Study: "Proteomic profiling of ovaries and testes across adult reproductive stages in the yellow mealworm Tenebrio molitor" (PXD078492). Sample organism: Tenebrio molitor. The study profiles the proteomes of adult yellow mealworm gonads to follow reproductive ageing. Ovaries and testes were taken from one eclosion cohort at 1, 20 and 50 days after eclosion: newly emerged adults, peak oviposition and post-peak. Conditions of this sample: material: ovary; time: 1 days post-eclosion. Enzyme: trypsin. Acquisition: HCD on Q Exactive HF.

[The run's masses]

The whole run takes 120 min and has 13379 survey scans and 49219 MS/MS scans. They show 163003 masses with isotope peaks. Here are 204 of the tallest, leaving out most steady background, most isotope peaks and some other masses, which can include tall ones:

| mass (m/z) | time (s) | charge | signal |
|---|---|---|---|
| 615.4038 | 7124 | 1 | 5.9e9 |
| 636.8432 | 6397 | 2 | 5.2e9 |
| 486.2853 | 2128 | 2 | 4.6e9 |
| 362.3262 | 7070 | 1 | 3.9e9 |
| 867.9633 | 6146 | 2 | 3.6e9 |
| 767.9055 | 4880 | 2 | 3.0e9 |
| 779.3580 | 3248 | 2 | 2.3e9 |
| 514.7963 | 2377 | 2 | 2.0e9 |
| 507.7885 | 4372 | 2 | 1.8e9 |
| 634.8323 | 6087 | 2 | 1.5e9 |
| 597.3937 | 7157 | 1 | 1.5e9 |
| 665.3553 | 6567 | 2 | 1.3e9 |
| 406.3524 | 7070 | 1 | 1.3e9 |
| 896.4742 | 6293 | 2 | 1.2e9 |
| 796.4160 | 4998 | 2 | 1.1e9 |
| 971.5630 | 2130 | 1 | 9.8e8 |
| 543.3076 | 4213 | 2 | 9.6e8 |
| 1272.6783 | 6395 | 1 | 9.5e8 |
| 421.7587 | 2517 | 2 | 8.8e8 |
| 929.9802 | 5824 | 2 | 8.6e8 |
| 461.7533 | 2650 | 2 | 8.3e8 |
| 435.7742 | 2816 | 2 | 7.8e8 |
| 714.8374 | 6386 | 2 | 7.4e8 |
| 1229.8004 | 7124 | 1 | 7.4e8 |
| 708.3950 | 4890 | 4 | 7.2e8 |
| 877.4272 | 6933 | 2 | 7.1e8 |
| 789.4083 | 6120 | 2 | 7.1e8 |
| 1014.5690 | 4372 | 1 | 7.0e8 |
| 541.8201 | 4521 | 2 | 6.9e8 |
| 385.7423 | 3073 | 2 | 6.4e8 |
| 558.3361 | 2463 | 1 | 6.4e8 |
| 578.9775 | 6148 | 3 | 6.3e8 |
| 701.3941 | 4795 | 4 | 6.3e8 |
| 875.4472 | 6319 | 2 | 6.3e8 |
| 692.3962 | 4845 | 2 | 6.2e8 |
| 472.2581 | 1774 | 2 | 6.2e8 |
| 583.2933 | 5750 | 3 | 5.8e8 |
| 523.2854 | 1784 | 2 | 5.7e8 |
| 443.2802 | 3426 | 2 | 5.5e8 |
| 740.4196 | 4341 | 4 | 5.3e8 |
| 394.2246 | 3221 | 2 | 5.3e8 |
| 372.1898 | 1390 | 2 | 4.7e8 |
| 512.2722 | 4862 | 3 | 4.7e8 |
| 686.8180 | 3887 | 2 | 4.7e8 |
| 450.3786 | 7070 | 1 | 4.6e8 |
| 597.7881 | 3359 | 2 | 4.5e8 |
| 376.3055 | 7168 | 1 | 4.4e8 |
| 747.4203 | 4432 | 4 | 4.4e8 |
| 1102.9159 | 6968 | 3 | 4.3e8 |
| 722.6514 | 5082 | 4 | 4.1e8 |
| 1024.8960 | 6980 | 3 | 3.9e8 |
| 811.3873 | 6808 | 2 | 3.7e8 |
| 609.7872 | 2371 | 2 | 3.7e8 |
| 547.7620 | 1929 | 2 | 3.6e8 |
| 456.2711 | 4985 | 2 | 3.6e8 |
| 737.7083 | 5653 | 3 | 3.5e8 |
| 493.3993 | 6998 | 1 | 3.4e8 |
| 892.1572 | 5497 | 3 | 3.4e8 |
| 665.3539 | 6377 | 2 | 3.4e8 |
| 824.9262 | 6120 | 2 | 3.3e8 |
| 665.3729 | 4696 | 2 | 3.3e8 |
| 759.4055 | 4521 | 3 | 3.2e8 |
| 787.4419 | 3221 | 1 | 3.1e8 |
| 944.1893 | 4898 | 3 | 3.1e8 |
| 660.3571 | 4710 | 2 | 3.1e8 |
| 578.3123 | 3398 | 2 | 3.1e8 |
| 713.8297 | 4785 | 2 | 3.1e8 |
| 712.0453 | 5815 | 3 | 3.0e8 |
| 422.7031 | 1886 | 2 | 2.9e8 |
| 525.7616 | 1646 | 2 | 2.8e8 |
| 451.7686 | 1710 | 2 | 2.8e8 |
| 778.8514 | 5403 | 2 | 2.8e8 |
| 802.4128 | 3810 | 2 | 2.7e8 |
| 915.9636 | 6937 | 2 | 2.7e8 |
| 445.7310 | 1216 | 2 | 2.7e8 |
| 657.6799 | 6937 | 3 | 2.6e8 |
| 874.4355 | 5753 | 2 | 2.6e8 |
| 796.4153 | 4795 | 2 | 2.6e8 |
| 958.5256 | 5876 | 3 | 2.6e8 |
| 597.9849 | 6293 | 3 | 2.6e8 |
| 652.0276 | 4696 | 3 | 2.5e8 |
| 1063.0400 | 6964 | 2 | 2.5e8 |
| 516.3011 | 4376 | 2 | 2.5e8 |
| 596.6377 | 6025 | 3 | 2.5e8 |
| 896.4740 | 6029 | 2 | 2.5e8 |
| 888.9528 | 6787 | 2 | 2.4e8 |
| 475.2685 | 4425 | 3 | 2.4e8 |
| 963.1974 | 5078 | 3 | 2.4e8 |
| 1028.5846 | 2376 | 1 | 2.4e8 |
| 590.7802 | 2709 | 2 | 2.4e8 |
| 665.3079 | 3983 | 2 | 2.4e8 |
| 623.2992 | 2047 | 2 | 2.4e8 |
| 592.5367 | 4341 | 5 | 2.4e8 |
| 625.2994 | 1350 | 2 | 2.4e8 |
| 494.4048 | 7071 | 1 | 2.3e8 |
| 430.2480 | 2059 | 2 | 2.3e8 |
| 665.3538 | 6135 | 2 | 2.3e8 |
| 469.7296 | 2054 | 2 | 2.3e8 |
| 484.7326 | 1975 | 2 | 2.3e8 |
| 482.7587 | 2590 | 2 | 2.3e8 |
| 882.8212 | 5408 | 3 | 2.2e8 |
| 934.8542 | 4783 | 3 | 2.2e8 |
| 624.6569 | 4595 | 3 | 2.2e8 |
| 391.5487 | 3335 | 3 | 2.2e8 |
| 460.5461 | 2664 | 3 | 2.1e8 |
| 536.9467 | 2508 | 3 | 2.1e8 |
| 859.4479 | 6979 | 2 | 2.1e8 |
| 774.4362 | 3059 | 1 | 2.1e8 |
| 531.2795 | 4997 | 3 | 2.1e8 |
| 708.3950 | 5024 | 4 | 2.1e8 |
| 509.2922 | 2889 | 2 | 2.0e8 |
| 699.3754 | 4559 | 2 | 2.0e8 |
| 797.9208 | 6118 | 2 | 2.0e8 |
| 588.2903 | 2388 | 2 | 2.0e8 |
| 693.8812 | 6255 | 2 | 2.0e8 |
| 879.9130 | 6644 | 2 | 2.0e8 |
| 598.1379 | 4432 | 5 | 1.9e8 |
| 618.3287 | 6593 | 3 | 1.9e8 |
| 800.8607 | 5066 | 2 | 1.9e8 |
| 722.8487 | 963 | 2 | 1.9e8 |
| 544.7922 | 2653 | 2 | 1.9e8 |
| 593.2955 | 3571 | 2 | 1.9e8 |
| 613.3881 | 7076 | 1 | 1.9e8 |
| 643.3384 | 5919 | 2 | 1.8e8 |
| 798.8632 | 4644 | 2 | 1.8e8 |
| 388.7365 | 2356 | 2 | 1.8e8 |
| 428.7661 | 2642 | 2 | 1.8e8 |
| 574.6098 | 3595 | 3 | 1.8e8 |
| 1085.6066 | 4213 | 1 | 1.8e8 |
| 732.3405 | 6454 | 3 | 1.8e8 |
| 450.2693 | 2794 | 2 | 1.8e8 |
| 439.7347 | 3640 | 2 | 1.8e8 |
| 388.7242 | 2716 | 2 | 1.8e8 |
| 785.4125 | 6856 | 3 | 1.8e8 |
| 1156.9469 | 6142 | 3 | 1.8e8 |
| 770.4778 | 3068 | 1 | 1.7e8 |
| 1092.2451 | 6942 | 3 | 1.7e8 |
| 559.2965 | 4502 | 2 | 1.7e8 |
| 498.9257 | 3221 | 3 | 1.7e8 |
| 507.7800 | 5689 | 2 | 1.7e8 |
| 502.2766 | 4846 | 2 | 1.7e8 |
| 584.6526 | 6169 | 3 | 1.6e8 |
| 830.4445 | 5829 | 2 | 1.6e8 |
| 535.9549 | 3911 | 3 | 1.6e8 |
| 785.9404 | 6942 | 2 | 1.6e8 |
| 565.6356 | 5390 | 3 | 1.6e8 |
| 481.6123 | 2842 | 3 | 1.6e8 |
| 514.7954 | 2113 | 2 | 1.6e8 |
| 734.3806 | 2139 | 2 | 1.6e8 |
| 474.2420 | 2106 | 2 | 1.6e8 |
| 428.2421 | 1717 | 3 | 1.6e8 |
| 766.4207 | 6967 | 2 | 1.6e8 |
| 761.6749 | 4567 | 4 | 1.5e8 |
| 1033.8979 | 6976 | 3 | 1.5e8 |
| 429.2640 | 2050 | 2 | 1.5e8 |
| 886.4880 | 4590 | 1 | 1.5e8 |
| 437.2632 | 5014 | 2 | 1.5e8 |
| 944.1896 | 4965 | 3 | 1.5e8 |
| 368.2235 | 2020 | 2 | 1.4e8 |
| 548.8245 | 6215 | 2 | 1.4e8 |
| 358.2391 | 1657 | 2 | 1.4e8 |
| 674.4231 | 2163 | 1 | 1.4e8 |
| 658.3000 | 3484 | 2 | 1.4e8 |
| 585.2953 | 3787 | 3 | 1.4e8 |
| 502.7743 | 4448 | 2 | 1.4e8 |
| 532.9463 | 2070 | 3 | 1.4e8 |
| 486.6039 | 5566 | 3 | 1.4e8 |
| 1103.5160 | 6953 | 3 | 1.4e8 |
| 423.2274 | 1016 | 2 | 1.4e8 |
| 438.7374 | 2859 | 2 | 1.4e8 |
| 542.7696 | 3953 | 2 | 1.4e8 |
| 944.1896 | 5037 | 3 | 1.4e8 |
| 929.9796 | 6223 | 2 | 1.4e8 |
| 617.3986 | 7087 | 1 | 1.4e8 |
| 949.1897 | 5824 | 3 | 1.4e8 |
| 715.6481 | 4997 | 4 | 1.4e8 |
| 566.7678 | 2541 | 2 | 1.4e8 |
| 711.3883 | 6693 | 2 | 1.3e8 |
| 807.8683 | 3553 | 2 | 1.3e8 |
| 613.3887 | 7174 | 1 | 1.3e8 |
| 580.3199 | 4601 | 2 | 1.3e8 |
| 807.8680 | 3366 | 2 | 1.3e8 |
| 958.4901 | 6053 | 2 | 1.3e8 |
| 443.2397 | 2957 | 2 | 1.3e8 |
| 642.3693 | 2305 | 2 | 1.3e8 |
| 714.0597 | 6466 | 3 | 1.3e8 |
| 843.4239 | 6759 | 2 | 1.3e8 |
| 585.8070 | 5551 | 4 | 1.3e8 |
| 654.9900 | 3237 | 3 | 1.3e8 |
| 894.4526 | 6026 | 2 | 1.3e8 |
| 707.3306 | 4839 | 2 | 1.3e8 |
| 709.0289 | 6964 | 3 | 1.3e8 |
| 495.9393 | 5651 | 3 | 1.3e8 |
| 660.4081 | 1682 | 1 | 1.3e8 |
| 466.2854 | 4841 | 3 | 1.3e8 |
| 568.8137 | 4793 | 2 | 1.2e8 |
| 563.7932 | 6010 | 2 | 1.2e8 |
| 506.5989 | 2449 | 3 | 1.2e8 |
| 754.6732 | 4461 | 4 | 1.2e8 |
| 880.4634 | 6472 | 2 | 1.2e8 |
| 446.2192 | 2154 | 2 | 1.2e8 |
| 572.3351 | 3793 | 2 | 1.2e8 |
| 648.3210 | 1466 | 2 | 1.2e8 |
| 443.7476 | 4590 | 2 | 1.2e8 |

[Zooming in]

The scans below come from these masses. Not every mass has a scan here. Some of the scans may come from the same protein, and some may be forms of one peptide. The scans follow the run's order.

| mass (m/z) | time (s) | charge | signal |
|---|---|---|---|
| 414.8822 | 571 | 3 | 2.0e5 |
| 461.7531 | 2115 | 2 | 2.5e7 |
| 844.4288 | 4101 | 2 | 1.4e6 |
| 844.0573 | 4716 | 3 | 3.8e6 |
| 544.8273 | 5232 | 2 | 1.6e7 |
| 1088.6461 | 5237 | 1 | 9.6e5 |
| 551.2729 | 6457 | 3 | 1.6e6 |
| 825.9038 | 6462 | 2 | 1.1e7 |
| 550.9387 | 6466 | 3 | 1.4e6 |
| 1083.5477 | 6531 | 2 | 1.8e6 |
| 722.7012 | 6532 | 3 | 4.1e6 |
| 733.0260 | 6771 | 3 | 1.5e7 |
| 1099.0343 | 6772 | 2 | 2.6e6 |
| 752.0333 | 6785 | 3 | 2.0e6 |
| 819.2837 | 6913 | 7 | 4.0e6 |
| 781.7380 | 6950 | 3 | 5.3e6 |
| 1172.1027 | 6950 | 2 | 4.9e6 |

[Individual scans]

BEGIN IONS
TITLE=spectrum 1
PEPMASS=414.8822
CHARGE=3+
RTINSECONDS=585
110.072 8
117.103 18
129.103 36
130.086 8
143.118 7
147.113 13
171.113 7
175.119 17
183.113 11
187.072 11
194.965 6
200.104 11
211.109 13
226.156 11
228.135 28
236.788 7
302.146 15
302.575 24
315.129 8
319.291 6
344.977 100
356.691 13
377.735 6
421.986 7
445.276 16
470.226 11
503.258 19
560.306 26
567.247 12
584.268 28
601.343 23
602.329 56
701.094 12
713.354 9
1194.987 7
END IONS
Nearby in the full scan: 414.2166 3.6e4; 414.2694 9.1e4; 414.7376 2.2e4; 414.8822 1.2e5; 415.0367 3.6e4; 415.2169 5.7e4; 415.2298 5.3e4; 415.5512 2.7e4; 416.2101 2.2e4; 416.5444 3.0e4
Putative peptide: KPDENVDAQVK (prob. 98%)
Source protein: GH18 domain-containing protein (GEV33_010561, A0A8J6HD61)
Assignments: 129.103 = y1-18 | 584.268 = b5 | 560.306 = y5 | 445.276 = y4 | 147.113 = y1 | 567.247 = b5-17 | 470.226 = b4 | 226.156 = b2 | 130.086 = y1-17 | 315.129 = int DAQ

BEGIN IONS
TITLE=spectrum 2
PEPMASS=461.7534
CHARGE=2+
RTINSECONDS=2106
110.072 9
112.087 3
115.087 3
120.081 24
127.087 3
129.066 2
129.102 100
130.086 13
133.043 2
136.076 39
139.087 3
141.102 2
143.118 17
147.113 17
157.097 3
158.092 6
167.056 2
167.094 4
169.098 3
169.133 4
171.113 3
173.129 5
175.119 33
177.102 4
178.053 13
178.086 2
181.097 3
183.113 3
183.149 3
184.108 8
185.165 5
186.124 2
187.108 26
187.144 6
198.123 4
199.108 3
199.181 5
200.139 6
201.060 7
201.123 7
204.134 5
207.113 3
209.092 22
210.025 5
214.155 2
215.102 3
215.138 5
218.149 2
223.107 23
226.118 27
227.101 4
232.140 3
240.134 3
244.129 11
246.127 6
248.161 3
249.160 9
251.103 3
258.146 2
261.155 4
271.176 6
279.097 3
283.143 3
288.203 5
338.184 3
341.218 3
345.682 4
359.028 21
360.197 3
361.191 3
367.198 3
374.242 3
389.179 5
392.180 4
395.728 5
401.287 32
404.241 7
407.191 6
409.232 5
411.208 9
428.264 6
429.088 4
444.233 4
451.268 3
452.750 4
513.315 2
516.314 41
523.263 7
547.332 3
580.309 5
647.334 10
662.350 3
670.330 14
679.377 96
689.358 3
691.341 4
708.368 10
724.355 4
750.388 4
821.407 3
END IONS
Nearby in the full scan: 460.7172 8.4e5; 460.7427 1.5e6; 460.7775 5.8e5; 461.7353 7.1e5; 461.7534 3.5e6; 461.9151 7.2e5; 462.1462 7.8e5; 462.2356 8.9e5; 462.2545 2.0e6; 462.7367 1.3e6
Putative peptide: DKYDILR (prob. 99%)
Source protein: GH18 domain-containing protein (GEV33_010561, A0A8J6HD61)
Assignments: 679.377 = y5 | 516.314 = y4 | 136.076 = imm. Y | 175.119 = y1 | 401.287 = y3 | 226.118 = b2-18 | 244.129 = b2 | 404.241 = y6^2 | 407.191 = b3 | 271.176 = y2-17 | 158.092 = y1-17 | 395.728 = y6-17^2 | 288.203 = y2 | 389.179 = b3-18 | 227.101 = b2-17 | 392.180 = int YDI | 452.750 = parent-18^2 | 662.350 = y5-17 | 112.087 = imm. R-17

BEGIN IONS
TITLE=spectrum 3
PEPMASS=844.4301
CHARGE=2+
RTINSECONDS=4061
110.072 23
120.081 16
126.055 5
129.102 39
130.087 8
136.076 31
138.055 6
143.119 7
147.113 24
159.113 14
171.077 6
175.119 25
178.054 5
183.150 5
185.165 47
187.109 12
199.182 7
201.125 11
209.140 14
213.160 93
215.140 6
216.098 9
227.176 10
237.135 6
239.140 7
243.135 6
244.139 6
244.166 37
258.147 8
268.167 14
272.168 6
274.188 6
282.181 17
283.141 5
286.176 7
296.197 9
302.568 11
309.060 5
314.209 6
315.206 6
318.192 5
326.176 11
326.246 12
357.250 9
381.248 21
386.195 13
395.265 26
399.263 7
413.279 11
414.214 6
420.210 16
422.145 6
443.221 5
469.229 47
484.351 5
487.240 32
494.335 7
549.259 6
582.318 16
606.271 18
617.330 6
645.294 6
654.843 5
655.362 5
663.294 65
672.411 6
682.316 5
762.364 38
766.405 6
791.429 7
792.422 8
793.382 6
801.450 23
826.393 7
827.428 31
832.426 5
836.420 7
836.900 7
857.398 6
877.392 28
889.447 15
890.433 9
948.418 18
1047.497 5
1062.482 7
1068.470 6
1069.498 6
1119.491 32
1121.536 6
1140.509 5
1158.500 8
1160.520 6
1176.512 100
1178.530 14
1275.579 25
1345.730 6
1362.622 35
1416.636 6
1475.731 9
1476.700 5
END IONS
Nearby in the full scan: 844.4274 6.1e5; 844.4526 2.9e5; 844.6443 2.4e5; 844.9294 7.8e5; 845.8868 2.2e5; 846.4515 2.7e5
Putative peptide: VLLSVGGNADVGGEGSEK (prob. 99%)
Source protein: GH18 domain-containing protein (GEV33_010561, A0A8J6HD61)
Assignments: 1176.512 = y13 | 213.160 = b2 | 663.294 = y7 | 185.165 = a2 | 129.102 = y1-18 | 762.364 = y8 | 1362.622 = y15 | 1119.491 = y12 | 877.392 = y9 | 395.265 = b4-18 | 1275.579 = y14 | 147.113 = y1 | 606.271 = y6 | 948.418 = y10 | 420.210 = y4 | 159.113 = int SV-28 | 326.246 = b3 | 187.109 = int SV | 413.279 = b4 | 201.125 = int LS | 227.176 = int LL | 296.197 = int LLS-18 | 1158.500 = y13-18 | 130.087 = y1-17 | 258.147 = y2-18 | 1062.482 = y11 | 494.335 = b5-18 | 199.182 = int LL-28 | 645.294 = y7-18 | 314.209 = int LLS | 549.259 = y5

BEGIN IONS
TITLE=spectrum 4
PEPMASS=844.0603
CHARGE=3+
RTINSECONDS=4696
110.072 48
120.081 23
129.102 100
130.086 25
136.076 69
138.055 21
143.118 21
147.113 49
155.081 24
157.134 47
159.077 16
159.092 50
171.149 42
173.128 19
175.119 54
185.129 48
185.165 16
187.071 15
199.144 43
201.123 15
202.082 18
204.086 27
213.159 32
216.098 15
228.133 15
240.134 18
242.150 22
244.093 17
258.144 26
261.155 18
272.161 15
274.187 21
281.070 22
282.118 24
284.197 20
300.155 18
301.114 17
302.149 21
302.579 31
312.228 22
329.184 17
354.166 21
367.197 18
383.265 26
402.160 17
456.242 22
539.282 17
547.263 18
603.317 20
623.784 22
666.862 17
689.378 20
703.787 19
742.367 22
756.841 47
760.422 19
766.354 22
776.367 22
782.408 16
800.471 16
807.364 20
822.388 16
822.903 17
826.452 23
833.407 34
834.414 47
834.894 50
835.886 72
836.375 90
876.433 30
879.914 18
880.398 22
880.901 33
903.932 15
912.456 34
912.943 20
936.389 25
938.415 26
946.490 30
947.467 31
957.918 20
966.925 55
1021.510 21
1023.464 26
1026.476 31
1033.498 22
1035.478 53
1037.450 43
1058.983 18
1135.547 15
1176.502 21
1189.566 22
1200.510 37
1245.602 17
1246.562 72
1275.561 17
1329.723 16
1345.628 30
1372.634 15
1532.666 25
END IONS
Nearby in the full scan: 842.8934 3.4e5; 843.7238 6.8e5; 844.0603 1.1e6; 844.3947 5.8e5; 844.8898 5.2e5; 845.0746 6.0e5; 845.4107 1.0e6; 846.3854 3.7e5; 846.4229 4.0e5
Putative peptide: IADENNNGGLWVGYEDKDTAGYK via the M+1 peak (prob. 90%)
Source protein: GH18 domain-containing protein (GEV33_010561, A0A8J6HD61)
Assignments: 129.102 = y1-18 | 1246.562 = y11 | 136.076 = imm. Y | 159.092 = imm. W | 147.113 = y1 | 185.129 = b2 | 157.134 = a2 | 1037.450 = b19-18^2 | 1026.476 = y9 | 1345.628 = y12 | 130.086 = y1-17 | 880.398 = y8-17 | 766.354 = y13^2 | 623.784 = y11^2 | 367.197 = y3 | 300.155 = b3 | 879.914 = y16^2 | 539.282 = y5 | 822.903 = y14^2 | 782.408 = y7 | 228.133 = int GGL | 272.161 = a3

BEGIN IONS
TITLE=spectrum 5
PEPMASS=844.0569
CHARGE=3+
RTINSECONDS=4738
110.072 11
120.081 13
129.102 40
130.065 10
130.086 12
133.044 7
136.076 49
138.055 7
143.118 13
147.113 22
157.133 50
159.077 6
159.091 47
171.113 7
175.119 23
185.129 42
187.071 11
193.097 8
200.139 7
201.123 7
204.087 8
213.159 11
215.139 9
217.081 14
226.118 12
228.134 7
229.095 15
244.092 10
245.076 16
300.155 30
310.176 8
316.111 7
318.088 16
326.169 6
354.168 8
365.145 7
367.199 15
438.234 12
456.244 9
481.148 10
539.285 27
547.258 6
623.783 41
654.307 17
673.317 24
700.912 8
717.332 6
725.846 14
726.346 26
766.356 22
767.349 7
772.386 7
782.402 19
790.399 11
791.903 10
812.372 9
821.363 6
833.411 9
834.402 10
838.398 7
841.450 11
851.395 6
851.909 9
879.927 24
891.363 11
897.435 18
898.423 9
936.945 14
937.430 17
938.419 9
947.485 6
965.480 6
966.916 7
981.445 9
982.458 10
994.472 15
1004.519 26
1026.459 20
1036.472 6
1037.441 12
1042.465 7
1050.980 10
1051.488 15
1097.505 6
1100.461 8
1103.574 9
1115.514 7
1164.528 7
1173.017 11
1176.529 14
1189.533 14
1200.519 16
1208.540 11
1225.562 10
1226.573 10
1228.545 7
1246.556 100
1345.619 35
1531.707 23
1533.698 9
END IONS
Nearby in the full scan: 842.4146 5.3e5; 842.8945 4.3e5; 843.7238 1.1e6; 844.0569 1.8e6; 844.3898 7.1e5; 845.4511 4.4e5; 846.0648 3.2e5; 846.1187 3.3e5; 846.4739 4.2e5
Putative peptide: IADENNNGGLWVGYEDKDTAGYK via the M+1 peak (prob. 99%)
Source protein: GH18 domain-containing protein (GEV33_010561, A0A8J6HD61)
Assignments: 1246.556 = y11 | 157.133 = a2 | 136.076 = imm. Y | 159.091 = imm. W | 185.129 = b2 | 623.783 = y11^2 | 129.102 = y1-18 | 1345.619 = y12 | 300.155 = b3 | 539.285 = y5 | 879.927 = y16^2 | 673.317 = y12^2 | 1531.707 = y13 | 147.113 = y1 | 766.356 = y13^2 | 1026.459 = y9 | 782.402 = y7 | 897.435 = y8 | 654.307 = y6 | 245.076 = int DE | 367.199 = y3 | 229.095 = int NN | 1051.488 = y19^2 isotope | 217.081 = int DT | 936.945 = y17^2 | 1189.533 = y10 | 143.118 = int GL-28 | 438.234 = y4 | 130.086 = y1-17 | 187.071 = int AD | 1173.017 = y21^2 | 1208.540 = y22^2 | 1050.980 = y19^2 | 244.092 = int EN | 938.419 = b17^2 | 310.176 = y2 | 171.113 = int GL | 1042.465 = y19-17^2 | 228.134 = int GGL | 1228.545 = y11-18 | 1115.514 = y20^2 | 851.395 = y15^2 | 159.077 = int AD-28

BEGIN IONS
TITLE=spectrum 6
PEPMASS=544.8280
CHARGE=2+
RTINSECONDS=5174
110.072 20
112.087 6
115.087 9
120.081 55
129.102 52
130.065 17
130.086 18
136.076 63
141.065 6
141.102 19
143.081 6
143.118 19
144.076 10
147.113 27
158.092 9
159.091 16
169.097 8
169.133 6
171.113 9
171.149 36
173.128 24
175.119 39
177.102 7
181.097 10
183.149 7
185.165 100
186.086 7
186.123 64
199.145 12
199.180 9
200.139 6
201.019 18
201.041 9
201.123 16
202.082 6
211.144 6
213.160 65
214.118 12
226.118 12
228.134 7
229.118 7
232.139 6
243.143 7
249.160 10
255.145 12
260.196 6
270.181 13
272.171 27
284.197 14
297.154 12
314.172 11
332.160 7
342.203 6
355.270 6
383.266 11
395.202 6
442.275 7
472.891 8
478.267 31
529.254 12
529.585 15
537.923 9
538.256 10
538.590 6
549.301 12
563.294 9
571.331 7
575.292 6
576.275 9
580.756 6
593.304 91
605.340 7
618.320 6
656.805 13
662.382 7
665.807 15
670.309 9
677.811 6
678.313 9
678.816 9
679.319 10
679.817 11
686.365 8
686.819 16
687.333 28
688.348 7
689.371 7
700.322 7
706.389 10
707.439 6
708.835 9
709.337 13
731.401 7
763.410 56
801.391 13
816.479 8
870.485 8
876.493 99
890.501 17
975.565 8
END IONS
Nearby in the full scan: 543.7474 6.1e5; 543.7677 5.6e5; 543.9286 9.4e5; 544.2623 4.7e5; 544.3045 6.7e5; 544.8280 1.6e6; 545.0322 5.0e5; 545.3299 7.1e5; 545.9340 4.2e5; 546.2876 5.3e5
Putative peptide: IVLGLPTYGR (prob. 98%)
Source protein: GH18 domain-containing protein (GEV33_010561, A0A8J6HD61)
Assignments: 185.165 = a2 | 876.493 = y8 | 593.304 = y5 | 213.160 = b2 | 136.076 = imm. Y | 763.410 = y7 | 175.119 = y1 | 284.197 = int LGL | 270.181 = int VLG | 297.154 = y5^2 | 383.266 = b4 | 706.389 = y6 | 576.275 = y5-17 | 158.092 = y1-17 | 975.565 = y9 | 355.270 = a4 | 395.202 = y3 | 232.139 = y2 | 112.087 = imm. R-17 | 575.292 = y5-18

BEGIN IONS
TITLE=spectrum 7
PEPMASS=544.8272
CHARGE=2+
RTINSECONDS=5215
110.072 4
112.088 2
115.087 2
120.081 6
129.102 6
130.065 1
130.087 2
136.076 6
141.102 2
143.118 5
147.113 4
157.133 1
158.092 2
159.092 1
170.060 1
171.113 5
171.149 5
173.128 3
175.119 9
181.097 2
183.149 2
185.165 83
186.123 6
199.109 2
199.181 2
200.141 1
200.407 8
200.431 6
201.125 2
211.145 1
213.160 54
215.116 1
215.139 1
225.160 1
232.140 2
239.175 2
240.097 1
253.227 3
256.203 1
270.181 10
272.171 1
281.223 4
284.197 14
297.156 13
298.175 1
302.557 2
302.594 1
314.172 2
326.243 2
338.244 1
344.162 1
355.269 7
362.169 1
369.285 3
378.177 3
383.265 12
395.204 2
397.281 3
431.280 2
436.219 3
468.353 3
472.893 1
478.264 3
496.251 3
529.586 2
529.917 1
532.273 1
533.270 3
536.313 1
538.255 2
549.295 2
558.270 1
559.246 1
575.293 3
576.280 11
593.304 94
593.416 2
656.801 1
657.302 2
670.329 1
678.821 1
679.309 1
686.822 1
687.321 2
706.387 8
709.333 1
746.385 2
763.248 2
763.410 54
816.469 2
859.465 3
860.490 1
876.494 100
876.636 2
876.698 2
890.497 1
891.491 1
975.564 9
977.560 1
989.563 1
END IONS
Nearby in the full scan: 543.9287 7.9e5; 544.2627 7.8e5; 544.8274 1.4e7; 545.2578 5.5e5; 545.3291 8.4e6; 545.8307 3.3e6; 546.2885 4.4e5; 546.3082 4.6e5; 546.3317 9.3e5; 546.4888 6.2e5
Same precursor as scan 6. Shared peaks include that scan's y2, y3, y5, y5^2, y6, y7, y8 and y9.
Putative peptide: IVLGLPTYGR (prob. 98%)
Source protein: GH18 domain-containing protein (GEV33_010561, A0A8J6HD61)
Assignments: 876.494 = y8 | 593.304 = y5 | 185.165 = a2 | 213.160 = b2 | 763.410 = y7 | 284.197 = int LGL | 297.156 = y5^2 | 383.265 = b4 | 576.280 = y5-17 | 270.181 = int VLG | 175.119 = y1 | 975.564 = y9 | 706.387 = y6 | 355.269 = a4 | 136.076 = imm. Y | 171.113 = int LG | 143.118 = int LG-28 | 575.293 = y5-18 | 496.251 = y4 | 859.465 = y8-17 | 378.177 = y3-17 | 395.204 = y3 | 199.109 = int PT | 158.092 = y1-17 | 181.097 = int PT-18 | 232.140 = y2 | 112.088 = imm. R-17 | 183.149 = int LP-28 | 326.243 = b3 | 746.385 = y7-17 | 344.162 = int PTY-18 | 362.169 = int PTY | 211.145 = int LP | 536.313 = parent-17^2 | 215.116 = y2-17

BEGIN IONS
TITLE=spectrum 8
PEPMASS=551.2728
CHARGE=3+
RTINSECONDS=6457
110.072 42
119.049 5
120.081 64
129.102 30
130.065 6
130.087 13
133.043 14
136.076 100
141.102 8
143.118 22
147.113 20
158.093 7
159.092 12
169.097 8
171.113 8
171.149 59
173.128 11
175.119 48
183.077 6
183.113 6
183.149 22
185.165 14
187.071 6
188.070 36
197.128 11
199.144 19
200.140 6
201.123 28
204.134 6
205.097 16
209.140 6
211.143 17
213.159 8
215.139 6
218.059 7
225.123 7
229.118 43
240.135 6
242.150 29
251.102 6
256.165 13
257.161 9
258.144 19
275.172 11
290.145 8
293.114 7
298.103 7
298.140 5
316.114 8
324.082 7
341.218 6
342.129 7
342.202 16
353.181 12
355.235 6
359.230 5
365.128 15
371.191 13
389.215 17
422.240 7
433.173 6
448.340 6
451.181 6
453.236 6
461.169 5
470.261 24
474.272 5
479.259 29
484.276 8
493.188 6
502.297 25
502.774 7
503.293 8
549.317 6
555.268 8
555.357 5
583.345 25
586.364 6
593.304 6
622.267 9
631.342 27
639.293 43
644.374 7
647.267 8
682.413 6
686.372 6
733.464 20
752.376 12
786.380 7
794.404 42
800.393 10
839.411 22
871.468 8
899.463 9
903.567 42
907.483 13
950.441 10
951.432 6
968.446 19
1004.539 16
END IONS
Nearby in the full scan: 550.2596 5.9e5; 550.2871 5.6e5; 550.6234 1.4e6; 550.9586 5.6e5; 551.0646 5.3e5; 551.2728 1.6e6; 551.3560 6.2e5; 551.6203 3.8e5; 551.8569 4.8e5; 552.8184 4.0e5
Putative peptide: EADYPAPLYELVDR via the M+1 peak (prob. 99%)
Source protein: GH18 domain-containing protein (GEV33_010561, A0A8J6HD61)
Assignments: 136.076 = imm. Y | 175.119 = y1 | 794.404 = y6 | 631.342 = y5 | 502.297 = y4 | 389.215 = y3 | 1004.539 = y8 | 342.202 = int ELV | 907.483 = y7 | 752.376 = y13-18^2 | 290.145 = y2 | 316.114 = b3 | 647.267 = b6 | 158.093 = y1-17 | 502.774 = y8^2 | 298.103 = b3-18 | 183.077 = b2-18 | 461.169 = b4-18

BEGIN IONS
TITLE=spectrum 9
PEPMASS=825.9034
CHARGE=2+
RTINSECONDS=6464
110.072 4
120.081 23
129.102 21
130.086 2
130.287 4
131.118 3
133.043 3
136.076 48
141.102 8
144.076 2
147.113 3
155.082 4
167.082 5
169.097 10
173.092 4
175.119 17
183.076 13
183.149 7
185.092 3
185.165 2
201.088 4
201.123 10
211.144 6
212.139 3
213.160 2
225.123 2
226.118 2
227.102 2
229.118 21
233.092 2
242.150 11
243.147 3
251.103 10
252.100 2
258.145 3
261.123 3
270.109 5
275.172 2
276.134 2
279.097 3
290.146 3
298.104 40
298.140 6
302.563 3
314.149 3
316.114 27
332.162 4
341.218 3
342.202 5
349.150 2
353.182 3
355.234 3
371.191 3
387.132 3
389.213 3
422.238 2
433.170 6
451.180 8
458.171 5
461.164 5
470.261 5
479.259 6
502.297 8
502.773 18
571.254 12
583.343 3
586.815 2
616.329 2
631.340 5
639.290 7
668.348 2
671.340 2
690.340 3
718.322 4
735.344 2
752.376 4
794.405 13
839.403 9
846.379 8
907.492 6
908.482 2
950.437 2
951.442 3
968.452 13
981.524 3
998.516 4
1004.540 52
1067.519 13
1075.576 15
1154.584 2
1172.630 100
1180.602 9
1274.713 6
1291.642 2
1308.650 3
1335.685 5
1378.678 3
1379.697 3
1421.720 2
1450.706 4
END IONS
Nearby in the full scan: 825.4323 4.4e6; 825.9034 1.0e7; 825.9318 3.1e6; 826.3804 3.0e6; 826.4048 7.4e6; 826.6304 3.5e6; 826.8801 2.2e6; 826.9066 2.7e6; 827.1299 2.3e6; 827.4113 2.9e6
Putative peptide: EADYPAPLYELVDR (prob. 99%)
Source protein: GH18 domain-containing protein (GEV33_010561, A0A8J6HD61)
Assignments: 1172.630 = y10 | 1004.540 = y8 | 136.076 = imm. Y | 298.104 = b3-18 | 316.114 = b3 | 502.773 = y8^2 | 175.119 = y1 | 1075.576 = y9 | 794.405 = y6 | 183.076 = b2-18 | 251.103 = int DY-28 | 169.097 = int PA | 141.102 = int PA-28 | 502.297 = y4 | 183.149 = int PL-28 | 211.144 = int PL | 907.492 = y7 | 1335.685 = y11 | 631.340 = y5 | 461.164 = b4-18 | 342.202 = int ELV | 201.088 = b2 | 332.162 = int YPA | 173.092 = a2 | 752.376 = y13-18^2 | 389.213 = y3 | 290.146 = y2 | 261.123 = int YP | 279.097 = int DY | 213.160 = int LV | 616.329 = int PLYEL | 671.340 = int PAPLYE | 668.348 = y11^2 | 586.815 = y10^2 | 185.165 = int LV-28

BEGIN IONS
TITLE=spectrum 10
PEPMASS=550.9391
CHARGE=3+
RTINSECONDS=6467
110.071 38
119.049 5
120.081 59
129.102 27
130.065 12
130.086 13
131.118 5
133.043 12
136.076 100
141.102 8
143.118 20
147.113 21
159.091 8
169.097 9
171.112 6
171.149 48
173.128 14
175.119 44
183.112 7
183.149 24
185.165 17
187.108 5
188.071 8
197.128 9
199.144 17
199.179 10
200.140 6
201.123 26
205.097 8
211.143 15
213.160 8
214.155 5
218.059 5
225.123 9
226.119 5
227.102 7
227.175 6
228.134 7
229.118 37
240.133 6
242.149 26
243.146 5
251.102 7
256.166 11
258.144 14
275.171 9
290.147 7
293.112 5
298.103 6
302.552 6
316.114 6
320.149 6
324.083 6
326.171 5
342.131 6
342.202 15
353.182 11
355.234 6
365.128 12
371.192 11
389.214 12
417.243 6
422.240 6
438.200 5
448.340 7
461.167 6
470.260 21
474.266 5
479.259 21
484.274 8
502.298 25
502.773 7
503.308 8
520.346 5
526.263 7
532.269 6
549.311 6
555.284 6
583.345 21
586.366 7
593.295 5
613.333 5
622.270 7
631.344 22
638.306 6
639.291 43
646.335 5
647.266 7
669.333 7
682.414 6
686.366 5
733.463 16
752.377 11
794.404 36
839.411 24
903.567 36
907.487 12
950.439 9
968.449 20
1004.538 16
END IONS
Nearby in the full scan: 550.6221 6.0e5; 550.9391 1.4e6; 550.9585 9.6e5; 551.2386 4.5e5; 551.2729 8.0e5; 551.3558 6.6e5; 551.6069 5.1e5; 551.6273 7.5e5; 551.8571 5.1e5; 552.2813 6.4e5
Same neutral mass as scan 9, at another charge and at about the same time. The peaks in common include scan 9's y2, y3, y4, y5, y6, y7, y8 and y8^2.
Putative peptide: EADYPAPLYELVDR (prob. 99%)
Source protein: GH18 domain-containing protein (GEV33_010561, A0A8J6HD61)
Assignments: 136.076 = imm. Y | 175.119 = y1 | 794.404 = y6 | 502.298 = y4 | 631.344 = y5 | 1004.538 = y8 | 907.487 = y7 | 389.214 = y3 | 752.377 = y13-18^2 | 290.147 = y2 | 647.266 = b6 | 502.773 = y8^2 | 298.103 = b3-18 | 461.167 = b4-18 | 316.114 = b3 | 613.333 = y5-18
Probable second peptide in the scan: VELQLVESLC[Carbamidomethyl]GFQK (3+, m/z 550.62): 147.113 = y1 | 229.118 = b2 | 275.171 = y2 | 342.202 = b3 | 422.240 = y3 | 470.260 = b4 | 479.259 = y4 | 583.345 = b5 | 639.291 = y5 | 682.414 = b6 | 839.411 = y7 | 968.449 = y8

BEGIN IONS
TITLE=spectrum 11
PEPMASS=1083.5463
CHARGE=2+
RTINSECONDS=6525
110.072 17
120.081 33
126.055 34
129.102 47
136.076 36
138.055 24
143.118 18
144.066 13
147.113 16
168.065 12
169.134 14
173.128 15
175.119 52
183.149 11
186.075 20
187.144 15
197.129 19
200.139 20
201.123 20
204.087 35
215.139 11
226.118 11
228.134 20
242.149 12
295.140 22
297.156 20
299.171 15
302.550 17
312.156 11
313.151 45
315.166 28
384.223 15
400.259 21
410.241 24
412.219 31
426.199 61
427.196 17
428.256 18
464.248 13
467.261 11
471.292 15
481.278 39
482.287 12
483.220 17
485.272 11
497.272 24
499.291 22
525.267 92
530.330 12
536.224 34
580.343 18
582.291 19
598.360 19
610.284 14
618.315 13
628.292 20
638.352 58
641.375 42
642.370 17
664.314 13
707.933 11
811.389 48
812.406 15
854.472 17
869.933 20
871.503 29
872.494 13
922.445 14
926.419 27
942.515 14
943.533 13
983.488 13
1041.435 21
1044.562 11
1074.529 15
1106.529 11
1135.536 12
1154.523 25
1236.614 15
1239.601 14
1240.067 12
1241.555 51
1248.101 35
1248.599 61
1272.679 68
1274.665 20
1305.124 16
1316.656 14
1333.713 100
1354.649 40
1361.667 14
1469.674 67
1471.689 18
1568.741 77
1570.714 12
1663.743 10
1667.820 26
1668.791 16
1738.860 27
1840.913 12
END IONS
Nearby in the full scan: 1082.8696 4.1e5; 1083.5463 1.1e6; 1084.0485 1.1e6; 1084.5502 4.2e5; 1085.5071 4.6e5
Putative peptide: SLGGIAVVDLSLDDFKGSC[Carbamidomethyl]GR (prob. 99%)
Source protein: GH18 domain-containing protein (GEV33_010561, A0A8J6HD61)
Assignments: 1568.741 = y14 | 1469.674 = y13 | 175.119 = y1 | 1241.555 = y11 | 811.389 = y7 | 1354.649 = y12 | 481.278 = b6-18 | 536.224 = y5 | 120.081 = imm. F | 315.166 = b4 | 1738.860 = y16 | 926.419 = y8 | 1667.820 = y15 | 1154.523 = y10 | 410.241 = b5-18 | 499.291 = b6 | 1041.435 = y9 | 400.259 = a5 | 228.134 = int LGG | 201.123 = b2 | 297.156 = b4-18 | 869.933 = y16^2 | 598.360 = b7 | 428.256 = b5 | 580.343 = b7-18 | 173.128 = a2 | 471.292 = a6 | 299.171 = int GGIA | 1074.529 = parent-18^2 | 664.314 = y6 | 983.488 = y19^2 | 242.149 = int GIA

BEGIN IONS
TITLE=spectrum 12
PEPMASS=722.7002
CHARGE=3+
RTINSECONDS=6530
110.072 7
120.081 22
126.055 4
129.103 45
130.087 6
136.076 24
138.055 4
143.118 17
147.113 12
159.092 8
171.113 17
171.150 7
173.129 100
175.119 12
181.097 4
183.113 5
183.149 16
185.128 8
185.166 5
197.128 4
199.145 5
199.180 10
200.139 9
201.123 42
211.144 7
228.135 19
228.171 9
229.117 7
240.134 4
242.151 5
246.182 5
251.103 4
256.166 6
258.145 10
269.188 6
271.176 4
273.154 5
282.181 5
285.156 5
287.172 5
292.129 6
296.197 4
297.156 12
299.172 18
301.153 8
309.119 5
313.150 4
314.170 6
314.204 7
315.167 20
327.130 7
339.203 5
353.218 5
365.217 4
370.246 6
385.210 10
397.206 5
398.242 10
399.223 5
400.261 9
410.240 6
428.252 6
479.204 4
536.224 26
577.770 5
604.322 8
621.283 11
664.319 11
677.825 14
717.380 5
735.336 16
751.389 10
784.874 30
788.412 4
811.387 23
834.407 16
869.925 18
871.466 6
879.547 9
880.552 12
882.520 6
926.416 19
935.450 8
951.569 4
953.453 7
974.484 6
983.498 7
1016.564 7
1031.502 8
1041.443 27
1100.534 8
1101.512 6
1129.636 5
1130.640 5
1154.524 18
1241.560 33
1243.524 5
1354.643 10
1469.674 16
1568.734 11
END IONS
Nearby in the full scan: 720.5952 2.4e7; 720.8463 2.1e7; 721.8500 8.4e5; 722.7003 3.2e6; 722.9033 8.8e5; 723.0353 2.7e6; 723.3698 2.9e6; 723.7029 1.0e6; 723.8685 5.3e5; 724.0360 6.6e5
Same neutral mass as scan 11, in a different charge state and at about the same time. Recurring here: that scan's y9, y10, y11, y12, y13, y14, y16^2 and y19^2.
Putative peptide: SLGGIAVVDLSLDDFKGSC[Carbamidomethyl]GR (prob. 99%)
Source protein: GH18 domain-containing protein (GEV33_010561, A0A8J6HD61)
Assignments: 173.129 = a2 | 201.123 = b2 | 1241.560 = y11 | 784.874 = y14^2 | 1041.443 = y9 | 536.224 = y5 | 811.387 = y7 | 120.081 = imm. F | 315.167 = b4 | 228.135 = int LGG | 926.416 = y8 | 869.925 = y16^2 | 1154.524 = y10 | 299.172 = int GGIA | 143.118 = int LG-28 | 171.113 = int LG | 1469.674 = y13 | 735.336 = y13^2 | 834.407 = y15^2 | 677.825 = y12^2 | 297.156 = b4-18 | 175.119 = y1 | 621.283 = y11^2 | 664.319 = y6 | 1568.734 = y14 | 258.145 = b3 | 1354.643 = y12 | 385.210 = int AVVD | 185.128 = int IA | 983.498 = y19^2 | 229.117 = int DL | 171.150 = int VV-28 | 974.484 = y19-18^2 | 314.170 = int VVD | 428.252 = b5 | 410.240 = b5-18 | 287.172 = a4 | 199.145 = int VV | 183.113 = b2-18 | 273.154 = int KGS | 577.770 = y10^2 | 242.151 = int GIA | 240.134 = b3-18 | 479.204 = y4

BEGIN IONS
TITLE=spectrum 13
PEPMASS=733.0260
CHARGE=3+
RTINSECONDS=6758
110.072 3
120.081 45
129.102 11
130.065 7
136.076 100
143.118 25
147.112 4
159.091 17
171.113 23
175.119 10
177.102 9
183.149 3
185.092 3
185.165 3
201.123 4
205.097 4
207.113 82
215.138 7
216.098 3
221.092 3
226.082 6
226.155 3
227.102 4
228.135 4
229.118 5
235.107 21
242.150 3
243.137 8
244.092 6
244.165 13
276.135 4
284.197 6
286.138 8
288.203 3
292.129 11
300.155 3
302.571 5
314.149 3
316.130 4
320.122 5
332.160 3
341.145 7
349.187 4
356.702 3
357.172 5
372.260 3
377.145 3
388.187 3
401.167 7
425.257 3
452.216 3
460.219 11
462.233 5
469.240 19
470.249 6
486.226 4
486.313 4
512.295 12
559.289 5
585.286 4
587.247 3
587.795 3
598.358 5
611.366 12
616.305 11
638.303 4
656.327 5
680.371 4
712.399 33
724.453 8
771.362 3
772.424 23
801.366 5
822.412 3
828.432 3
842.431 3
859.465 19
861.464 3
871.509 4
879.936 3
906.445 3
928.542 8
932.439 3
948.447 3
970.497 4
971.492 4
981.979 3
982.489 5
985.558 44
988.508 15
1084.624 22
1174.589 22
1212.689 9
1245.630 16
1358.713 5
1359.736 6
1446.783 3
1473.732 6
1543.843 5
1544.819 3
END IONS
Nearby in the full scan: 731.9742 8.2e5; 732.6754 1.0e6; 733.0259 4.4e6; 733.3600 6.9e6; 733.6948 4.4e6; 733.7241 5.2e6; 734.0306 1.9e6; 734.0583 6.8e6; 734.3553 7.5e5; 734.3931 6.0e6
Putative peptide: AYGFDGLDLAWEFPENKPK (prob. 99%)
Source protein: GH18 domain-containing protein (GEV33_010561, A0A8J6HD61)
Assignments: 136.076 = imm. Y | 207.113 = a2 | 120.081 = imm. F | 712.399 = y6 | 1174.589 = y9 | 235.107 = b2 | 859.465 = y7 | 469.240 = int PENK | 159.091 = imm. W | 1245.630 = y10 | 988.508 = y8 | 244.165 = y2 | 292.129 = b3 | 129.102 = y1-18 | 177.102 = int GF-28 | 286.138 = int DGL | 401.167 = int DGLD | 341.145 = int PEN | 1473.732 = y12 | 244.092 = int EN | 226.082 = int EN-18 | 229.118 = int LD | 320.122 = int GFD | 1358.713 = y11 | 205.097 = int GF | 316.130 = int WE | 201.123 = int LD-28 | 971.492 = y8-17 | 970.497 = y8-18 | 227.102 = int PE | 147.112 = y1 | 372.260 = y3 | 226.155 = y2-18 | 879.936 = y15^2 | 356.702 = y6^2 | 216.098 = int EN-28 | 981.979 = y17^2 | 377.145 = int GFDG | 842.431 = y7-17 | 300.155 = int DLA | 221.092 = int YG | 587.795 = y9^2
Probable second peptide in the scan: AVLENEPSFQVGGFIVSHLR (3+, m/z 733.72): 171.113 = b2 | 175.119 = y1 | 284.197 = b3 | 288.203 = y2 | 512.295 = y4 | 611.366 = y5 | 656.327 = b6 | 871.509 = y7 | 928.542 = y8 | 985.558 = y9 | 1084.624 = y10 | 1212.689 = y11 | 1446.783 = y13 | 1543.843 = y14

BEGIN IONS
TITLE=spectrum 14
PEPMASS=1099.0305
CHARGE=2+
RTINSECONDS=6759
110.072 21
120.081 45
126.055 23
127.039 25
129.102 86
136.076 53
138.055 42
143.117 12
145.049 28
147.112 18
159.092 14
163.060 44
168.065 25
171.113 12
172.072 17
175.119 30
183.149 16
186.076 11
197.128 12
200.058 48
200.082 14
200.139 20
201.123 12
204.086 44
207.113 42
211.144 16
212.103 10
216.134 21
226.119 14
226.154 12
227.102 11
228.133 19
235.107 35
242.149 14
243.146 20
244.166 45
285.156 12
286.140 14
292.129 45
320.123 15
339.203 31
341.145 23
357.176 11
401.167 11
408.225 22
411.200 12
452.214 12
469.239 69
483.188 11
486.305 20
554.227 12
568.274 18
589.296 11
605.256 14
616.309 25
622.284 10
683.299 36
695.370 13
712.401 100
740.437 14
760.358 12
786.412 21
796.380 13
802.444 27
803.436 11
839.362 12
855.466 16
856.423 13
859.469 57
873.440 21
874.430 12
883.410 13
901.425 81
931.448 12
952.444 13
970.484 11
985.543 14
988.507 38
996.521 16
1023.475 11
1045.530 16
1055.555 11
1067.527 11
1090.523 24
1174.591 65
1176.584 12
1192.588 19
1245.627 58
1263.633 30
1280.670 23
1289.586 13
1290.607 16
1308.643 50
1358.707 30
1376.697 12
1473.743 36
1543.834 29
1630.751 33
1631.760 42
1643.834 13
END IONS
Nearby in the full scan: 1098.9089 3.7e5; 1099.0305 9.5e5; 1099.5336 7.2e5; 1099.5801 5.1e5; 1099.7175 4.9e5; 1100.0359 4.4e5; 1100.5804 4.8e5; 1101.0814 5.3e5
The same neutral mass as scan 13, at another charge and at about the same time. Shared peaks include that scan's y2, y6, y7, y8, y9, y10, y11 and y12.
Putative peptide: AYGFDGLDLAWEFPENKPK (prob. 99%)
Source protein: GH18 domain-containing protein (GEV33_010561, A0A8J6HD61)
Assignments: 712.401 = y6 | 129.102 = y1-18 | 469.239 = int PENK | 1174.591 = y9 | 1245.627 = y10 | 859.469 = y7 | 136.076 = imm. Y | 244.166 = y2 | 120.081 = imm. F | 292.129 = b3 | 207.113 = a2 | 988.507 = y8 | 1473.743 = y12 | 235.107 = b2 | 1358.707 = y11 | 1090.523 = parent-17^2 | 341.145 = int PEN | 486.305 = y4 | 147.112 = y1 | 320.123 = int GFD | 286.140 = int DGL | 159.092 = imm. W | 695.370 = y6-17 | 1643.834 = y14 | 952.444 = b9 | 839.362 = b8 | 226.154 = y2-18 | 554.227 = b5 | 401.167 = int DGLD | 483.188 = int YGFD | 1023.475 = b10 | 970.484 = y8-18

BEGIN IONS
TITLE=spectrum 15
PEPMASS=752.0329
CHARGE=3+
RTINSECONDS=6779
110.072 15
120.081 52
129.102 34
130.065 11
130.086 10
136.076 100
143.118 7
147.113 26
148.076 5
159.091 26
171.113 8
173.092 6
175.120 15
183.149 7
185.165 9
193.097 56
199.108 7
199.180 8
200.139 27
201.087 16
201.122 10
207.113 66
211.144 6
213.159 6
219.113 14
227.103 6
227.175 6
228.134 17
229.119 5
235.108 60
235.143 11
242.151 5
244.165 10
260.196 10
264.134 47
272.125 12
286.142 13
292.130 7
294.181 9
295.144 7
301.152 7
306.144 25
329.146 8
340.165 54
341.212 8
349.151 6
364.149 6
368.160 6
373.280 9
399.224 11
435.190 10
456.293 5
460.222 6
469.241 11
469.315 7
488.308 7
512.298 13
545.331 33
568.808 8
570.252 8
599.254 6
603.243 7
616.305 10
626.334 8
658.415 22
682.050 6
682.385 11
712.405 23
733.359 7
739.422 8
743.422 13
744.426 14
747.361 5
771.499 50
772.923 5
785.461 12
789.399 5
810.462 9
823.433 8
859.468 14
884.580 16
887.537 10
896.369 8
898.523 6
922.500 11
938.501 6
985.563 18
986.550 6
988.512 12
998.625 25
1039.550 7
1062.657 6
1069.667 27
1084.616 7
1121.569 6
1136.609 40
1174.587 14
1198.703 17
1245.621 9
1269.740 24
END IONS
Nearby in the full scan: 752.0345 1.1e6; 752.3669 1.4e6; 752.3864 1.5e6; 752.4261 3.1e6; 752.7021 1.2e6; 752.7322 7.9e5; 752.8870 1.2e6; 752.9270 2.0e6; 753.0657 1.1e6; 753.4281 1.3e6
Putative peptide: [Carbamidomethyl]-AYGFDGLDLAWEFPENKPK (prob. 40%); AYGFDGLD[Carbamidomethyl]LAWEFPENKPK (prob. 10%); AYGFD[Carbamidomethyl]GLDLAWEFPENKPK (prob. 10%)
The fragments leave the site open.
Source protein: GH18 domain-containing protein (GEV33_010561, A0A8J6HD61), if the peptide is right
Assignments, taking the likeliest candidate: 136.076 = imm. Y | 120.081 = imm. F | 264.134 = a2 | 129.102 = y1-18 | 147.113 = y1 | 159.091 = imm. W | 712.405 = y6 | 1174.587 = y9 | 859.468 = y7 | 286.142 = int DGL | 988.512 = y8 | 235.143 = y4-17^2 | 399.224 = int GLDL | 469.241 = int PENK | 130.086 = y1-17 | 244.165 = y2 | 1245.621 = y10 | 896.369 = b8 | 292.130 = b2 | 349.151 = b3 | 368.160 = int YGF

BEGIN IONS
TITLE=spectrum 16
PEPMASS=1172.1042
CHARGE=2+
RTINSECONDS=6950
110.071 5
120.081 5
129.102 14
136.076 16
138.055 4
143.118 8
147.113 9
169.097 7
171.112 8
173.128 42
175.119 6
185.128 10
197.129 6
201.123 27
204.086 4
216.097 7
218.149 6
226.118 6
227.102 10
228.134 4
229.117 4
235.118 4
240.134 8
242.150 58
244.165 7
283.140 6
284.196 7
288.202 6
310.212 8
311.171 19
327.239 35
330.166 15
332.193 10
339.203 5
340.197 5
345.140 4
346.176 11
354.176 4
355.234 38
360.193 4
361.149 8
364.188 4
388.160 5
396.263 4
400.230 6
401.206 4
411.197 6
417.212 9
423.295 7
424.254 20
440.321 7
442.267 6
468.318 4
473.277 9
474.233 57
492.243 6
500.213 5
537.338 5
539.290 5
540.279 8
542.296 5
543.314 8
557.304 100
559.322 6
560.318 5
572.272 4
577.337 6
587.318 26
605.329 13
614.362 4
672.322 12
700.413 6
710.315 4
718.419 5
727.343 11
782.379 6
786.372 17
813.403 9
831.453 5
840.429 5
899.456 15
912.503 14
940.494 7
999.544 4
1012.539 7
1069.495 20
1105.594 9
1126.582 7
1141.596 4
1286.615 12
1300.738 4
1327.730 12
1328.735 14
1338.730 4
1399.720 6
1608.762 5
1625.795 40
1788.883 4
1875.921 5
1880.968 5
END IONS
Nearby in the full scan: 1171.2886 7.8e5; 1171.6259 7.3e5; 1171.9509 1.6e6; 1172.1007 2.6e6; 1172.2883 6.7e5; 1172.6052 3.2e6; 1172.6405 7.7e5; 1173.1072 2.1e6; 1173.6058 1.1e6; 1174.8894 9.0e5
Putative peptide: IAGLLSYPEIC[Carbamidomethyl]NLLNDPQNAK (prob. 99%)
Source protein: GH18 domain-containing protein (GEV33_010561, A0A8J6HD61)
Assignments: 557.304 = y5 | 242.150 = b3 | 1625.795 = y14 | 355.234 = b4 | 327.239 = a4 | 201.123 = y2-17 | 786.372 = y7 | 136.076 = imm. Y | 899.456 = y8 | 129.102 = y1-18 | 1286.615 = y11 | 727.343 = int PEIC[Carbamidomethyl]NL | 346.176 = int LSY-18 | 332.193 = y3 | 185.128 = b2 | 813.403 = y14^2 | 147.113 = y1 | 540.279 = y5-17 | 440.321 = a5 | 284.196 = int GLL | 1126.582 = y10 | 1012.539 = y9 | 411.197 = int PQNA | 218.149 = y2 | 1608.762 = y14-17 | 537.338 = b6-18 | 718.419 = b7 | 500.213 = int PEIC[Carbamidomethyl] | 364.188 = int LSY | 468.318 = b5

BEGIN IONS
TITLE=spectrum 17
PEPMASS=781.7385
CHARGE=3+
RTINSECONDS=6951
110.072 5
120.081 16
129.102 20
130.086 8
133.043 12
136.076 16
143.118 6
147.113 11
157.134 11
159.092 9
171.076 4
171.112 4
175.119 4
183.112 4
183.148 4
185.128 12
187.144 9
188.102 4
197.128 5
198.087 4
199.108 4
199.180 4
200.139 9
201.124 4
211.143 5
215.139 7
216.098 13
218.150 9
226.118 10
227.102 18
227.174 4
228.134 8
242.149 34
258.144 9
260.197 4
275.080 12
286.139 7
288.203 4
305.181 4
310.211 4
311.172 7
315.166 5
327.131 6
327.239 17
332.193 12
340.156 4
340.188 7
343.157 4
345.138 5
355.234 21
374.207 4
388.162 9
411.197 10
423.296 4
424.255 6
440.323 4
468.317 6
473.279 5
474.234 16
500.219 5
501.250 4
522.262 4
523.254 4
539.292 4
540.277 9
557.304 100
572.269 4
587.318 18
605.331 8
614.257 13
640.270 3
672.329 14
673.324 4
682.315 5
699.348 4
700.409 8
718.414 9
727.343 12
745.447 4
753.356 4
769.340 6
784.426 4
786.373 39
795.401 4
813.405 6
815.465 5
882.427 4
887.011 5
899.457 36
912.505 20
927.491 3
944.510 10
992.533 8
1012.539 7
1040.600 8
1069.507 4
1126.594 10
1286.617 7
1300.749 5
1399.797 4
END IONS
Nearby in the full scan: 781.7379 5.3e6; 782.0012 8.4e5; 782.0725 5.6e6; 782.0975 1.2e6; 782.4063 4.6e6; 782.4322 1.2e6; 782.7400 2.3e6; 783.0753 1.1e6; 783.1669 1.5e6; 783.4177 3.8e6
The same neutral mass as scan 16, in a different charge state and at about the same time. Shared peaks include scan 16's y3, y5, y7, y8, y9, y10, y11 and y14^2.
Putative peptide: IAGLLSYPEIC[Carbamidomethyl]NLLNDPQNAK (prob. 99%)
Source protein: GH18 domain-containing protein (GEV33_010561, A0A8J6HD61)
Assignments: 557.304 = y5 | 786.373 = y7 | 899.457 = y8 | 242.149 = b3 | 355.234 = b4 | 129.102 = y1-18 | 227.102 = int PE | 327.239 = a4 | 136.076 = imm. Y | 672.329 = y6 | 614.257 = int PEIC[Carbamidomethyl]N | 133.043 = imm. C(cam) | 332.193 = y3 | 185.128 = b2 | 275.080 = int C[Carbamidomethyl]N | 727.343 = int PEIC[Carbamidomethyl]NL | 157.134 = a2 | 147.113 = y1 | 944.510 = b9 | 1126.594 = y10 | 226.118 = int PQ | 411.197 = int PQNA | 718.414 = b7 | 540.277 = y5-17 | 218.150 = y2 | 200.139 = y2-18 | 388.162 = int IC[Carbamidomethyl]N | 700.409 = b7-18 | 130.086 = y1-17 | 228.134 = int NL | 1012.539 = y9 | 1286.617 = y11 | 340.188 = int PEI | 769.340 = y7-17 | 143.118 = int GL-28 | 813.405 = y14^2 | 468.317 = b5 | 327.131 = int NDP | 500.219 = int PEIC[Carbamidomethyl] | 315.166 = y3-17 | 815.465 = b8 | 171.112 = int GL | 199.180 = int LL-28 | 199.108 = int PE-28 | 440.323 = a5 | 882.427 = y8-17 | 201.124 = y2-17 | 227.174 = int LL | 501.250 = int IC[Carbamidomethyl]NL

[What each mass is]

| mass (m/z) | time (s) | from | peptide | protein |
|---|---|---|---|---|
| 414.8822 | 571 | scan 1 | KPDENVDAQVK | GH18 domain-containing protein (A0A8J6HD61) |
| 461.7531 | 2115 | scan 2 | DKYDILR | GH18 domain-containing protein (A0A8J6HD61) |
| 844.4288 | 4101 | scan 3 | VLLSVGGNADVGGEGSEK | GH18 domain-containing protein (A0A8J6HD61) |
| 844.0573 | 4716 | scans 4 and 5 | IADENNNGGLWVGYEDKDTAGYK via the M+1 peak | GH18 domain-containing protein (A0A8J6HD61) |
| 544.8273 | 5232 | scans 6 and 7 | IVLGLPTYGR | GH18 domain-containing protein (A0A8J6HD61) |
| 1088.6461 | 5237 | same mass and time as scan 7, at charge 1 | IVLGLPTYGR | GH18 domain-containing protein (A0A8J6HD61) |
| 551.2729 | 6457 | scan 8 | EADYPAPLYELVDR via the M+1 peak | GH18 domain-containing protein (A0A8J6HD61) |
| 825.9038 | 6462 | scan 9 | EADYPAPLYELVDR | GH18 domain-containing protein (A0A8J6HD61) |
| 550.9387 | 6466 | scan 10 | EADYPAPLYELVDR | GH18 domain-containing protein (A0A8J6HD61) |
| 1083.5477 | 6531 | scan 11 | SLGGIAVVDLSLDDFKGSC[Carbamidomethyl]GR | GH18 domain-containing protein (A0A8J6HD61) |
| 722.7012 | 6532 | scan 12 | SLGGIAVVDLSLDDFKGSC[Carbamidomethyl]GR | GH18 domain-containing protein (A0A8J6HD61) |
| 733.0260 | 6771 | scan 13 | AYGFDGLDLAWEFPENKPK | GH18 domain-containing protein (A0A8J6HD61) |
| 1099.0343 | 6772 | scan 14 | AYGFDGLDLAWEFPENKPK | GH18 domain-containing protein (A0A8J6HD61) |
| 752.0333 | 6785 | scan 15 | [Carbamidomethyl]-AYGFDGLDLAWEFPENKPK (only a guess) | GH18 domain-containing protein (A0A8J6HD61), if the peptide is right |
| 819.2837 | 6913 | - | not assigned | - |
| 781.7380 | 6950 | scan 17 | IAGLLSYPEIC[Carbamidomethyl]NLLNDPQNAK | GH18 domain-containing protein (A0A8J6HD61) |
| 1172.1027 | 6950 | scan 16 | IAGLLSYPEIC[Carbamidomethyl]NLLNDPQNAK | GH18 domain-containing protein (A0A8J6HD61) |

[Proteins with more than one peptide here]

- Scans 1, 2, 3, 4, 5, 6, 7, 8, 9, 10, 11, 12, 13, 14, 16 and 17: 9 peptides of GH18 domain-containing protein (GEV33_010561, A0A8J6HD61). These scans cover residues 548-565, 592-610, 704-728, 740-749, 779-799, 823-845 and 853-880 of its 886 residues. Scan 15 may belong here too.